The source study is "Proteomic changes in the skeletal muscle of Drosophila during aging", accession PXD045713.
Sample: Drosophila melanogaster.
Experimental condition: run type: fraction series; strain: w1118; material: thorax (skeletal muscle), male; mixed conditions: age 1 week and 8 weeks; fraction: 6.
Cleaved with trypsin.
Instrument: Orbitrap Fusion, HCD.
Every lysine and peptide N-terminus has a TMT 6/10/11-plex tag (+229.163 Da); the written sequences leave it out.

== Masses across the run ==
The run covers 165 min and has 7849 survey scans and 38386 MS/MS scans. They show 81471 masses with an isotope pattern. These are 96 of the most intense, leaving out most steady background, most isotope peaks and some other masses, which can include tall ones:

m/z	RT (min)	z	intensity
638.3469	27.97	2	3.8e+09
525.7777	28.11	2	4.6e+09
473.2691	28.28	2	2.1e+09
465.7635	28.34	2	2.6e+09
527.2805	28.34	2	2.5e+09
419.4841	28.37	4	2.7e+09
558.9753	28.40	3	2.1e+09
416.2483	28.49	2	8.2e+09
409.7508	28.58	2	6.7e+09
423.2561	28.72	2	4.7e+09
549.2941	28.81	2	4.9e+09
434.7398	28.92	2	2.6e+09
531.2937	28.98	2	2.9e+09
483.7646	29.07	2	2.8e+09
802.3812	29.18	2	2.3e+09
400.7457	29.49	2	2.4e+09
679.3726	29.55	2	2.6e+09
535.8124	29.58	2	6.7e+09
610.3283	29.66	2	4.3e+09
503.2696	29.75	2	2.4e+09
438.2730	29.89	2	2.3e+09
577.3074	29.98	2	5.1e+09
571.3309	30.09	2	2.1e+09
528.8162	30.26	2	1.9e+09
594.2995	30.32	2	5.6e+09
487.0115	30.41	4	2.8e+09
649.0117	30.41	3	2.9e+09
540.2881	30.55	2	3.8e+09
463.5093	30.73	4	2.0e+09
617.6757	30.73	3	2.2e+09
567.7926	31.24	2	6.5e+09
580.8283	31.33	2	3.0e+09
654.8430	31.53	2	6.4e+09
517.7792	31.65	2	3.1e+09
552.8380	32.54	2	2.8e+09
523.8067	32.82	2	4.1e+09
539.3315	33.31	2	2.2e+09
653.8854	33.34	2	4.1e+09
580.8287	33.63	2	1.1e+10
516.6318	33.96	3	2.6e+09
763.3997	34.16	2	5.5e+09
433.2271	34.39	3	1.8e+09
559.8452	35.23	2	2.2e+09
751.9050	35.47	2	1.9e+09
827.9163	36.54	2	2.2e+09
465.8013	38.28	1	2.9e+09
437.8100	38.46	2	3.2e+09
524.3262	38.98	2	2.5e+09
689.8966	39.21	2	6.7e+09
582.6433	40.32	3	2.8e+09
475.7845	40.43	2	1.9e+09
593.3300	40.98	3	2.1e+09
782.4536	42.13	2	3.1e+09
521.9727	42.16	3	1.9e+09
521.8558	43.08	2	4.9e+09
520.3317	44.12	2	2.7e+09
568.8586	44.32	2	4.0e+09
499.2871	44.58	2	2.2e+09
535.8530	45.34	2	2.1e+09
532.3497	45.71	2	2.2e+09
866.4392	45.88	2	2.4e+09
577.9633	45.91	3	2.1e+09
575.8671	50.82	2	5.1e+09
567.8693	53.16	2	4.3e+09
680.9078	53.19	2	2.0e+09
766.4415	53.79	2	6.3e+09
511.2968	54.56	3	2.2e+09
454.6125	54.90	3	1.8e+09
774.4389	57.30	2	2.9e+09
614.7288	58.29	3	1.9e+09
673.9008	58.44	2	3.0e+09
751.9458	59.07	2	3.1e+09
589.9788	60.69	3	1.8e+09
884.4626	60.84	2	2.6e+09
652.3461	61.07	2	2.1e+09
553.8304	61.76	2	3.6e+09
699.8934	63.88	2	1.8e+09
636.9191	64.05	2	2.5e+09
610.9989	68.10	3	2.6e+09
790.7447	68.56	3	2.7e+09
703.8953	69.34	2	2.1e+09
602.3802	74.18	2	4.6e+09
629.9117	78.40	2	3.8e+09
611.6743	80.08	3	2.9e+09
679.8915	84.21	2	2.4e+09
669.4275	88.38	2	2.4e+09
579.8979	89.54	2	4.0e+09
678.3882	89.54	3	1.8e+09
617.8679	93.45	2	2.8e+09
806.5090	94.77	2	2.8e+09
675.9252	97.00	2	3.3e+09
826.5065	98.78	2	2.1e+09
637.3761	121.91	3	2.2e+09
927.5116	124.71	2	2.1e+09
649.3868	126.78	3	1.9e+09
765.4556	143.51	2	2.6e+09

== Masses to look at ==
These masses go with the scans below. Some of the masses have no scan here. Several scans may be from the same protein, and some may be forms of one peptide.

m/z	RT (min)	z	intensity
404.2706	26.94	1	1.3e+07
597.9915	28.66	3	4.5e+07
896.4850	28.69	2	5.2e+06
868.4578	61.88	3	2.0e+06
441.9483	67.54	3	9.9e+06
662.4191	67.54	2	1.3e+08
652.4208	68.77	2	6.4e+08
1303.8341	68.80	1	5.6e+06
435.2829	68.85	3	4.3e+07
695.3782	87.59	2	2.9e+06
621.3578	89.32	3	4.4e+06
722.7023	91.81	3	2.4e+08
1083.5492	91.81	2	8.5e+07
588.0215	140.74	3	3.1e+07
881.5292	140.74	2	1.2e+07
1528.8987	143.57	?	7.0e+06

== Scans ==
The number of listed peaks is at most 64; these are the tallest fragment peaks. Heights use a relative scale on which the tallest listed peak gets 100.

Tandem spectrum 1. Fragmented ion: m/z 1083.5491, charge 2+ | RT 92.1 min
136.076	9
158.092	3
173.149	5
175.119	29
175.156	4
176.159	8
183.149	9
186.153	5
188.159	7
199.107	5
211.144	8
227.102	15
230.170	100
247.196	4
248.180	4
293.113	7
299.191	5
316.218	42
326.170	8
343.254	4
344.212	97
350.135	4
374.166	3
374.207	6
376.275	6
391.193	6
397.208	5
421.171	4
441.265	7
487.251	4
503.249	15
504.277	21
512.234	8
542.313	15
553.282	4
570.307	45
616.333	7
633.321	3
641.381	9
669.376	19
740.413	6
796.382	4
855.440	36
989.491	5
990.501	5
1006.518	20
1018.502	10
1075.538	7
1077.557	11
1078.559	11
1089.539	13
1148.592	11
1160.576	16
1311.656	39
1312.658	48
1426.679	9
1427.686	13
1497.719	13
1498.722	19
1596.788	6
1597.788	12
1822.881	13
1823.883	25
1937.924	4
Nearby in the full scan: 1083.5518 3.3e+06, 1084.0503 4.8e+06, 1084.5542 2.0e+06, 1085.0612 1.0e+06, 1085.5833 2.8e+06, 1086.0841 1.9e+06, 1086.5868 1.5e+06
Interpretation: NPEVADYAAPIYELSER
Probability correct: 99%
Not ruled out: none in contention
Fragment annotation: y1 (175.119), y3 (391.193), y4 (504.277), y5 (633.321), y6 (796.382), y8 (1006.518), y9 (1077.557), y10 (1148.592), y11 (1311.656), y12 (1426.679), y13 (1497.719), y14 (1596.788), y16 (1822.881), b1 (344.212), b2 (441.265), b3 (570.307), b4 (669.376), b5 (740.413), b6 (855.440), b7 (1018.502), b8 (1089.539), b9 (1160.576), y1-NH3 (158.092), y3-NH3 (374.166), y4-NH3 (487.251), y8-NH3 (989.491), b3-NH3 (553.282), a1 (316.218), a3 (542.313), a4 (641.381), a7 (990.501), internal PI-CO (183.149), internal PE-CO (199.107), internal PI (211.144), internal PE (227.102), internal YE (293.113), internal PEV (326.170), internal ADY (350.135), internal PIY (374.207), internal PEVA (397.208), internal ADYA (421.171), internal PIYE (503.249), internal PEVAD (512.234), internal PIYEL (616.333), immonium Y (136.076), cleaved tag (230.170), y9 isotope (1078.559), y11 isotope (1312.658), y12 isotope (1427.686), y13 isotope (1498.722), y16 isotope (1823.883)

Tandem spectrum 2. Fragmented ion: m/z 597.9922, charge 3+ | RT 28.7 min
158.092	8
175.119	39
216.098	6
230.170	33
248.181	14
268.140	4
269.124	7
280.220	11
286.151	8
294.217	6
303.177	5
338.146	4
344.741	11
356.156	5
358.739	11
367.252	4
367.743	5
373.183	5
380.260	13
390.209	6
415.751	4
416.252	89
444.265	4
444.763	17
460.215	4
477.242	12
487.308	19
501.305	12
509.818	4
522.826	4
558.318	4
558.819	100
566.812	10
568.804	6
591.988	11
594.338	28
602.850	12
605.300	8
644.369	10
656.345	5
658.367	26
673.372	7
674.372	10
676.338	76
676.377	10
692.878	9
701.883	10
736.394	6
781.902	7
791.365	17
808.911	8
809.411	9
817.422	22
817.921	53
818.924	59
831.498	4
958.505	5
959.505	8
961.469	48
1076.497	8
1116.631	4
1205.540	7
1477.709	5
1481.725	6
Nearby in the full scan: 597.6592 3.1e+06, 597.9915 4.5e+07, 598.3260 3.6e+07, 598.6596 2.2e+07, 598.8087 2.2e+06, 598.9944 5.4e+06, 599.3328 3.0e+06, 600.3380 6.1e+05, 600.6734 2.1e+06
Interpretation: KEDGLDAQSSQR
Probability correct: 99%
Not ruled out: none in contention
Fragment annotation: y1 (175.119), y2 (303.177), y3 (390.209), y4 (477.242), y5 (605.300), y6 (676.338), y7 (791.365), y9 (961.469), y10 (1076.497), y11 (1205.540), b1^2 (294.217), b2^2 (358.739), b3 (831.498), b3^2 (416.252), b4^2 (444.763), b5^2 (501.305), b6 (1116.631), b6^2 (558.819), b7^2 (594.338), b8^2 (658.367), b9^2 (701.883), y1-NH3 (158.092), y2-NH3 (286.151), y3-NH3 (373.183), y4-NH3 (460.215), b9-H2O^2 (692.878), b10-H2O^2 (736.394), precursor-H2O^3 (591.988), internal QS (216.098), cleaved tag (230.170)

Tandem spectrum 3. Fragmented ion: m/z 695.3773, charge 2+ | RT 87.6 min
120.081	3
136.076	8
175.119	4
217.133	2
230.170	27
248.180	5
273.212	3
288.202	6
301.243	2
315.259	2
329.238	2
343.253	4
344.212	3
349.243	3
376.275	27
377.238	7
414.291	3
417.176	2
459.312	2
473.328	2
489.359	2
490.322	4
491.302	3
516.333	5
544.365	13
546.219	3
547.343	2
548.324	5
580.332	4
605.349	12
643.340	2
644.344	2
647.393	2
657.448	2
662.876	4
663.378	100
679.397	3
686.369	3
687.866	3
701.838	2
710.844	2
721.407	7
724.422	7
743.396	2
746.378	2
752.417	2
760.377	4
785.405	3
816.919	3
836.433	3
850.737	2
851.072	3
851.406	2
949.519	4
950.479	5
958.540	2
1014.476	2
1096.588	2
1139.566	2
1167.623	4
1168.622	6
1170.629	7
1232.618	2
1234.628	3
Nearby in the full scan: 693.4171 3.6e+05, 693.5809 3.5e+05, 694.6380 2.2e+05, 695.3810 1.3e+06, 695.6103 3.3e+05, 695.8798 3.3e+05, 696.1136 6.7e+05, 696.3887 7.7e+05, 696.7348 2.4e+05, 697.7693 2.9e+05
Interpretation: FLDFM[Oxidation]DK
Probability correct: 99%
Not ruled out: none in contention
Fragment annotation: y1 (376.275), y2 (491.302), y4 (785.405), b1 (377.238), b2 (490.322), b3 (605.349), b4 (752.417), b6 (1014.476), y4-CH4SO (721.407), y5-CH4SO (836.433), y6-CH4SO (949.519), b6-CH4SO (950.479), a1 (349.243), a4 (724.422), precursor-CH4SO^2 (663.378), precursor-H2O^2 (686.369), immonium F (120.081), cleaved tag (230.170)

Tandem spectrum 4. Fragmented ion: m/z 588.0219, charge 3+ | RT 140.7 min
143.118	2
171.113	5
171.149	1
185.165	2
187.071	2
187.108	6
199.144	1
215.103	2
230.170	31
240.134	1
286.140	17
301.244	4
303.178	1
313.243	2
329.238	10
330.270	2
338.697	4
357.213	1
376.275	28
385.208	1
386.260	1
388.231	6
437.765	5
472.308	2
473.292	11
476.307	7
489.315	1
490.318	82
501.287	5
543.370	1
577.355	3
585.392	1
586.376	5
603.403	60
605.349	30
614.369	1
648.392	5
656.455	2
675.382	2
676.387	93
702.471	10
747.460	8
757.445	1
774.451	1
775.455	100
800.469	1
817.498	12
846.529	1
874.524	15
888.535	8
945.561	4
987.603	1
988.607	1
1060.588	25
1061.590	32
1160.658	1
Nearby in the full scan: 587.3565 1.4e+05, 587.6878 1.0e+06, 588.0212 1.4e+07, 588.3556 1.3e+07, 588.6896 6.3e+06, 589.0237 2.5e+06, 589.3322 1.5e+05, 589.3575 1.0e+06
Interpretation: VFEAVVADVLNK
Probability correct: 99%
Not ruled out: none in contention
Fragment annotation: y1 (376.275), y2 (490.318), y3 (603.403), y4 (702.471), y5 (817.498), y6 (888.535), y7 (987.603), b1 (329.238), b2 (476.307), b3 (605.349), b4 (676.387), b5 (775.455), b6 (874.524), b7 (945.561), b8 (1060.588), y2-H2O (472.308), y2-NH3 (473.292), y3-H2O (585.392), y3-NH3 (586.376), y5-NH3 (800.469), b5-H2O (757.445), a1 (301.244), a3 (577.355), a4 (648.392), a5 (747.460), a6 (846.529), internal AV-CO (143.118), internal AV (171.113), internal VV-CO (171.149), internal AD (187.071), internal DV-CO (187.108), internal VV (199.144), internal DV (215.103), internal VAD (286.140), internal VVAD (385.208), cleaved tag (230.170), y7 isotope (988.607), b8 isotope (1061.590)

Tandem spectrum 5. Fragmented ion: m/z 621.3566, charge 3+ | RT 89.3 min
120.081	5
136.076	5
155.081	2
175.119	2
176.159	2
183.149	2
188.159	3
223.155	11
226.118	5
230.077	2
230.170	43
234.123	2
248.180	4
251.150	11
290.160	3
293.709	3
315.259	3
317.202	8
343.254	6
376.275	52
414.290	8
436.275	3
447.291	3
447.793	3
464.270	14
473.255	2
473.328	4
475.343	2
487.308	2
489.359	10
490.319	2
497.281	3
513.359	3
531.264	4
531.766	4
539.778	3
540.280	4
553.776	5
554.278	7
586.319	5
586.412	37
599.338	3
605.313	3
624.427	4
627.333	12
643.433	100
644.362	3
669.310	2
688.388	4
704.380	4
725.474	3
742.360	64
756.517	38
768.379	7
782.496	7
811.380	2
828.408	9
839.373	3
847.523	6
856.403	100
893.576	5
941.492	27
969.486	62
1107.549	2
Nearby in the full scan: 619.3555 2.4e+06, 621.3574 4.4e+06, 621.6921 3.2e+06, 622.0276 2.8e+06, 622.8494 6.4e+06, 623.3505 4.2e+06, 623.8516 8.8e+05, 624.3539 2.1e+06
Interpretation: SFYDNLHLGPLK
Probability correct: 99%
Not ruled out: none in contention
Fragment annotation: y1 (376.275), y2 (489.359), y3 (586.412), y3^2 (293.709), y4 (643.433), y5 (756.517), y6 (893.576), y6^2 (447.291), b1 (317.202), b2 (464.270), b3 (627.333), b4 (742.360), b5 (856.403), b6 (969.486), b7^2 (553.776), b5-NH3 (839.373), a2 (436.275), a3 (599.338), a5 (828.408), a6 (941.492), internal GP (155.081), internal LH-CO (223.155), internal DN (230.077), internal LH (251.150), immonium F (120.081), immonium Y (136.076), cleaved tag (230.170), y6^2 isotope (447.793), b7^2 isotope (554.278)

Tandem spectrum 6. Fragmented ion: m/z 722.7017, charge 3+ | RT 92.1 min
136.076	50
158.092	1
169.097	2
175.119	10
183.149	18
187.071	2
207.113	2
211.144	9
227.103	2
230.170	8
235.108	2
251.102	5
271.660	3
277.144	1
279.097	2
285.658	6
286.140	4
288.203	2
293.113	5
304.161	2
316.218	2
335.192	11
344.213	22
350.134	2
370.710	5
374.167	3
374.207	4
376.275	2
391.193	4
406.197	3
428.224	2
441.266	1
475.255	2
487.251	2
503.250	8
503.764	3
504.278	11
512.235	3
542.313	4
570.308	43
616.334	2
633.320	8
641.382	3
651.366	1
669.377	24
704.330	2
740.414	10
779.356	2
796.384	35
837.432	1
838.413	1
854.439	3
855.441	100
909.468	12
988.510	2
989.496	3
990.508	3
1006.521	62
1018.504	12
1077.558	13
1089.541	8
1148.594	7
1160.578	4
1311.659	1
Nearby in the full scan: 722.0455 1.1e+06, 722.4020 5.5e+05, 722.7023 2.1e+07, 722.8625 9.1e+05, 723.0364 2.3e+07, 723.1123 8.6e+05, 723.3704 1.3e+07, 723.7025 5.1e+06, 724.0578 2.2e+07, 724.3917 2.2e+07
Same neutral mass as scan 1, at another charge and at about the same time. The peaks in common include scan 1's y3, y4, y5, y6, y8, y9, y10 and y11.
Interpretation: NPEVADYAAPIYELSER
Probability correct: 99%
Not ruled out: none in contention
Fragment annotation: y1 (175.119), y2 (304.161), y3 (391.193), y4 (504.278), y5 (633.320), y6 (796.384), y7 (909.468), y8 (1006.521), y8^2 (503.764), y9 (1077.558), y10 (1148.594), y11 (1311.659), b1 (344.213), b2 (441.266), b3 (570.308), b4 (669.377), b5 (740.414), b6 (855.441), b7 (1018.504), b8 (1089.541), b9 (1160.578), y1-NH3 (158.092), y3-NH3 (374.167), y4-NH3 (487.251), y6-NH3 (779.356), y8-H2O (988.510), y8-NH3 (989.496), b4-H2O (651.366), b6-H2O (837.432), b6-NH3 (838.413), a1 (316.218), a3 (542.313), a4 (641.382), a7 (990.508), internal AP (169.097), internal PI-CO (183.149), internal AD (187.071), internal YA-CO (207.113), internal PI (211.144), internal PE (227.103), internal YA (235.108), internal DY-CO (251.102), internal DY (279.097), internal VAD (286.140), internal YE (293.113), internal ADY (350.134), internal PIY (374.207), internal IYE (406.197), internal PIYE (503.250), internal PEVAD (512.235), internal PIYEL (616.334), immonium Y (136.076), cleaved tag (230.170)

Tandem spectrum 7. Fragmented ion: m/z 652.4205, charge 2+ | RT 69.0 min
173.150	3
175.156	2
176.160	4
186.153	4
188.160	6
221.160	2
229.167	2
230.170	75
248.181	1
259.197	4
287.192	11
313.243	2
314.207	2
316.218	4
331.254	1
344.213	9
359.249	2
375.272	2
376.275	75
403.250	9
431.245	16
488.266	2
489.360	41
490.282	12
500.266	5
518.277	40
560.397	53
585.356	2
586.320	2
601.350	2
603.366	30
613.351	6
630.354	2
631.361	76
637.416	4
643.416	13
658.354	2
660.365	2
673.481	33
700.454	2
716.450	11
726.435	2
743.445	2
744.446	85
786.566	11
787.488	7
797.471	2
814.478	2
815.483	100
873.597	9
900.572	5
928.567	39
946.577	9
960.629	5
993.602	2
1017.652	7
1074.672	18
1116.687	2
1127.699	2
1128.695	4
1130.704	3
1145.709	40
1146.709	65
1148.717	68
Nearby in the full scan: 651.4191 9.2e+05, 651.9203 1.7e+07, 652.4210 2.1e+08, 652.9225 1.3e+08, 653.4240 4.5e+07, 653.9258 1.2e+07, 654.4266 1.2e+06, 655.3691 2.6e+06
Interpretation: GGSSLLAIK
Probability correct: 99%
Not ruled out: none in contention
Fragment annotation: y1 (376.275), y2 (489.360), y3 (560.397), y4 (673.481), y5 (786.566), y6 (873.597), y7 (960.629), y8 (1017.652), b1 (287.192), b2 (344.213), b3 (431.245), b4 (518.277), b5 (631.361), b6 (744.446), b7 (815.483), b8 (928.567), y1-NH3 (359.249), b4-H2O (500.266), b5-H2O (613.351), b6-H2O (726.435), b7-H2O (797.471), a1 (259.197), a2 (316.218), a3 (403.250), a4 (490.282), a5 (603.366), a6 (716.450), a7 (787.488), a8 (900.572), precursor-H2O^2 (643.416), internal SLL (314.207), cleaved tag (230.170)

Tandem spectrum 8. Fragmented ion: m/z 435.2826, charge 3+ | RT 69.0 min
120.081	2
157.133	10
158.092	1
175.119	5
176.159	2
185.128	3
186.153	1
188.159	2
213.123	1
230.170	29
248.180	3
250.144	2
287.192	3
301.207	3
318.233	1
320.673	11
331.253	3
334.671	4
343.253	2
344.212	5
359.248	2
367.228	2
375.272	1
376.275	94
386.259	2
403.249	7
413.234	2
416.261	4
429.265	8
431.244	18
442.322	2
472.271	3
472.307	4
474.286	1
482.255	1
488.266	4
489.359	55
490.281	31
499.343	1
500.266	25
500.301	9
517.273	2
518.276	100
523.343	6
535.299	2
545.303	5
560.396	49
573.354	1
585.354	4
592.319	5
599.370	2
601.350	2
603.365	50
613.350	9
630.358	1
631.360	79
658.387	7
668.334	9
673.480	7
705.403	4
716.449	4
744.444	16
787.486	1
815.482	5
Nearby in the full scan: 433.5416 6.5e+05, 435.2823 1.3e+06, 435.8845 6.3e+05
Same neutral mass as scan 7, at another charge and at about the same time. Recurring here: that scan's b4, b5, b6, b7, y1, y2, y3 and y4.
Interpretation: GGSSLLAIK
Probability correct: 99%
Not ruled out: none in contention
Fragment annotation: y1 (376.275), y2 (489.359), y3 (560.396), y4 (673.480), b1 (287.192), b2 (344.212), b3 (431.244), b4 (518.276), b5 (631.360), b6 (744.444), b7 (815.482), y1-NH3 (359.248), y7-NH3^2 (472.307), b3-H2O (413.234), b4-H2O (500.266), b5-H2O (613.350), a3 (403.249), a4 (490.281), a5 (603.365), a6 (716.449), a7 (787.486), internal LA-CO (157.133), internal LA (185.128), cleaved tag (230.170)

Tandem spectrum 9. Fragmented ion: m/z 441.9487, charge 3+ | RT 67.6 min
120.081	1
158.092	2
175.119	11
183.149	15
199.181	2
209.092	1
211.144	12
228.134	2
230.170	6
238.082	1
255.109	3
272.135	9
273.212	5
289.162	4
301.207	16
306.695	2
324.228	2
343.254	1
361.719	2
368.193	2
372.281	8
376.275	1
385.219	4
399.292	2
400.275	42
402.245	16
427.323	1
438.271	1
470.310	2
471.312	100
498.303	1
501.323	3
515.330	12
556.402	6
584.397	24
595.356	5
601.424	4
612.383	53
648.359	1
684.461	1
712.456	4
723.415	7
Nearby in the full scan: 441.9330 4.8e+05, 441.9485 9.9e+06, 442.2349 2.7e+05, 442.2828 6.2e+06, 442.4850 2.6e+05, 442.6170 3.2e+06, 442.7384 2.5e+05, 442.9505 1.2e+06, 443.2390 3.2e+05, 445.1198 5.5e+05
Interpretation: AVALQPIINR
Probability correct: 99%
Not ruled out: none in contention
Fragment annotation: y1 (175.119), y2 (289.162), y3 (402.245), y4 (515.330), y5 (612.383), y5^2 (306.695), b1 (301.207), b2 (400.275), b3 (471.312), b4 (584.397), b5 (712.456), y1-NH3 (158.092), y2-NH3 (272.135), y3-NH3 (385.219), y4-NH3 (498.303), y5-NH3 (595.356), y6-NH3 (723.415), a1 (273.212), a2 (372.281), a4 (556.402), a5 (684.461), internal PI-CO (183.149), internal PI (211.144), internal IN (228.134), internal PII (324.228), internal PIIN (438.271), cleaved tag (230.170)

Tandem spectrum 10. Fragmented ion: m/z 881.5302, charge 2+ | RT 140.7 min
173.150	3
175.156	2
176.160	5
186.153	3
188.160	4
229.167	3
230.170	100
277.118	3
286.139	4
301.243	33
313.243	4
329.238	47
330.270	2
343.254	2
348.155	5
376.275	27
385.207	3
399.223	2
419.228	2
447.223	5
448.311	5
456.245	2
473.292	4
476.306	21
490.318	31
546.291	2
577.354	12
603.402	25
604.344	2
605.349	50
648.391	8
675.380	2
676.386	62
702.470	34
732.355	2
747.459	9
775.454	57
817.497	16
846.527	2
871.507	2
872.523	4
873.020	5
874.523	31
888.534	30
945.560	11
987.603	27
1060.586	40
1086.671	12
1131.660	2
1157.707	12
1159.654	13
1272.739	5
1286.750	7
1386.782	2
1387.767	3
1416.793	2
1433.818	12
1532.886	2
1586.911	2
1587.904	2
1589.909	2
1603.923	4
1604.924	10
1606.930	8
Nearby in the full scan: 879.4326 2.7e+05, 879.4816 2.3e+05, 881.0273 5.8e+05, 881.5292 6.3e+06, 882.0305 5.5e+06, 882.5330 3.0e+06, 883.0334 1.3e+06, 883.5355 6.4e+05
The same neutral mass as scan 4, at another charge and at about the same time. Shared peaks include scan 4's b8, y1, y2, y3, y4, y5, y6 and y7.
Interpretation: VFEAVVADVLNK
Probability correct: 99%
Not ruled out: none in contention
Fragment annotation: y1 (376.275), y2 (490.318), y3 (603.402), y4 (702.470), y5 (817.497), y6 (888.534), y7 (987.603), y8 (1086.671), y9 (1157.707), y10 (1286.750), y11 (1433.818), b1 (329.238), b2 (476.306), b3 (605.349), b4 (676.386), b5 (775.454), b6 (874.523), b7 (945.560), b8 (1060.586), b9 (1159.654), b10 (1272.739), b11 (1386.782), y2-NH3 (473.292), y6-NH3 (871.507), y11-NH3 (1416.793), a1 (301.243), a2 (448.311), a3 (577.354), a4 (648.391), a5 (747.459), a6 (846.527), a9 (1131.660), precursor-H2O^2 (872.523), precursor-NH3^2 (873.020), internal FE (277.118), internal VAD (286.139), internal FEA (348.155), internal VVAD (385.207), internal EAVV (399.223), internal FEAV (447.223), cleaved tag (230.170)

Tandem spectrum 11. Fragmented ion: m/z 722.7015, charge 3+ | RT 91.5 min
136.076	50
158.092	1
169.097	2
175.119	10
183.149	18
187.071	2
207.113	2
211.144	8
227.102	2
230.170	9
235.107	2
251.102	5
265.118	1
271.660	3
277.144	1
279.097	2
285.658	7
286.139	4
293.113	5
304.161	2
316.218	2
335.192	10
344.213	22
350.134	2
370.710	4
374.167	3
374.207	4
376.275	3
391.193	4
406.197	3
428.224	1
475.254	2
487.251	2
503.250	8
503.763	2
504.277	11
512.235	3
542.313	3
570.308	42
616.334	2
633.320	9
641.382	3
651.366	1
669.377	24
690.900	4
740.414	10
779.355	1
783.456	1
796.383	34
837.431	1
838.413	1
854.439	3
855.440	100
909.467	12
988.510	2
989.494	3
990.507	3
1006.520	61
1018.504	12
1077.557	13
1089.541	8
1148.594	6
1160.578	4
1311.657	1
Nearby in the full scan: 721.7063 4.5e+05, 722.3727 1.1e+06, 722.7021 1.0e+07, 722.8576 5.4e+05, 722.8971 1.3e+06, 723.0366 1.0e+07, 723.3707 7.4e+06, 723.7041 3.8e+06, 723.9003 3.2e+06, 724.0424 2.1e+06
The same precursor as scan 6. Recurring here: that scan's y5, y6, y7, y8, y8^2, y9, y10 and y11.
Interpretation: NPEVADYAAPIYELSER
Probability correct: 99%
Not ruled out: none in contention
Fragment annotation: y1 (175.119), y2 (304.161), y3 (391.193), y4 (504.277), y5 (633.320), y6 (796.383), y7 (909.467), y8 (1006.520), y8^2 (503.763), y9 (1077.557), y10 (1148.594), y11 (1311.657), b1 (344.213), b3 (570.308), b4 (669.377), b5 (740.414), b6 (855.440), b7 (1018.504), b8 (1089.541), b9 (1160.578), y1-NH3 (158.092), y3-NH3 (374.167), y4-NH3 (487.251), y6-NH3 (779.355), y8-H2O (988.510), y8-NH3 (989.494), b4-H2O (651.366), b6-H2O (837.431), b6-NH3 (838.413), a1 (316.218), a3 (542.313), a4 (641.382), a7 (990.507), internal AP (169.097), internal PI-CO (183.149), internal AD (187.071), internal YA-CO (207.113), internal PI (211.144), internal PE (227.102), internal YA (235.107), internal DY-CO (251.102), internal YE-CO (265.118), internal DY (279.097), internal VAD (286.139), internal YE (293.113), internal ADY (350.134), internal PIY (374.207), internal IYE (406.197), internal PIYE (503.250), internal PEVAD (512.235), internal PIYEL (616.334), immonium Y (136.076), cleaved tag (230.170)

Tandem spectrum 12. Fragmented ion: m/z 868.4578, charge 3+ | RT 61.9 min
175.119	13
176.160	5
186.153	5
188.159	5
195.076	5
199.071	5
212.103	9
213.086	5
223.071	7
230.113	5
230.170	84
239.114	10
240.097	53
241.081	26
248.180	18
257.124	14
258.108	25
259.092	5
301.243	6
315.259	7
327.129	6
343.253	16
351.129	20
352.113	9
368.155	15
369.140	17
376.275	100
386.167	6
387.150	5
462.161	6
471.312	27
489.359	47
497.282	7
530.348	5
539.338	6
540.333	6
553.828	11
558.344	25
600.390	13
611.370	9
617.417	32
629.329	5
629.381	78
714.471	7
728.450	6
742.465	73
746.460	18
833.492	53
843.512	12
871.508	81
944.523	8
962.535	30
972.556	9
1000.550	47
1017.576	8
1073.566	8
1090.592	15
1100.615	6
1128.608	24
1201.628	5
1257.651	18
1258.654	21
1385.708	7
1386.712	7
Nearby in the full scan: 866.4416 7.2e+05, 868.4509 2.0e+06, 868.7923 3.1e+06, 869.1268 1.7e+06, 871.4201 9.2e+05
Interpretation: LQSALEEQEQQQESEQLK
Probability correct: 99%
Not ruled out: none in contention
Fragment annotation: y1 (376.275), y2 (489.359), y3 (617.417), y4 (746.460), y5 (833.492), y6 (962.535), y7 (1090.592), b1 (343.253), b2 (471.312), b3 (558.344), b4 (629.381), b5 (742.465), b6 (871.508), b7 (1000.550), b8 (1128.608), b9 (1257.651), b10 (1385.708), y3-NH3 (600.390), y4-H2O (728.450), y6-H2O (944.523), y7-NH3 (1073.566), y8-NH3 (1201.628), b3-H2O (540.333), b4-H2O (611.370), a1 (315.259), a3 (530.348), a5 (714.471), a6 (843.512), a7 (972.556), a8 (1100.615), internal EQ-CO (230.113), internal EQ-H2O (240.097), internal EE-H2O (241.081), internal QQ (257.124), internal EQ (258.108), internal EE (259.092), internal QEQ-H2O (368.155), internal EEQ-H2O (369.140), internal QEQ (386.167), internal EEQ (387.150), cleaved tag (230.170), b9 isotope (1258.654), b10 isotope (1386.712)

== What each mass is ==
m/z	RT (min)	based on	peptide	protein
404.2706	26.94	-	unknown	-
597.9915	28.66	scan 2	KEDGLDAQSSQR	Vps13
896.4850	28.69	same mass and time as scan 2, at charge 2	KEDGLDAQSSQR	Vps13
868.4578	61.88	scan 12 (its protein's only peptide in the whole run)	LQSALEEQEQQQESEQLK	klar (rests on one peptide)
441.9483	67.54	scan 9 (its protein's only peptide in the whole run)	AVALQPIINR	Gss2 (rests on one peptide)
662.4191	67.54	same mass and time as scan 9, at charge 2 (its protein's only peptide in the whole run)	AVALQPIINR	Gss2 (rests on one peptide)
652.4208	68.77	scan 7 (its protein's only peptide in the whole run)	GGSSLLAIK	His1 (rests on one peptide)
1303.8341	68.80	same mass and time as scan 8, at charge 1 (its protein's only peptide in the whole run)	GGSSLLAIK	His1 (rests on one peptide)
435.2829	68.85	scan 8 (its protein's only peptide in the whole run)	GGSSLLAIK	His1 (rests on one peptide)
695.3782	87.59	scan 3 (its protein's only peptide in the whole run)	FLDFM[Oxidation]DK	PIP4K (rests on one peptide)
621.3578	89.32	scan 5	SFYDNLHLGPLK	Vps13
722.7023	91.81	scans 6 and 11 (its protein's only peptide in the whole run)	NPEVADYAAPIYELSER	Idgf6 (rests on one peptide)
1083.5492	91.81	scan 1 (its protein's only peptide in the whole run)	NPEVADYAAPIYELSER	Idgf6 (rests on one peptide)
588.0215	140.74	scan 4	VFEAVVADVLNK	Vps13
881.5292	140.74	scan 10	VFEAVVADVLNK	Vps13
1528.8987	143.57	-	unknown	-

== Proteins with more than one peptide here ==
- Scans 2, 4, 5 and 10: 3 peptides of Intermembrane lipid transfer protein Vps13 (Vps13, A1Z713). These scans cover residues 2-13, 2241-2252 and 2905-2916 of its 3321 residues.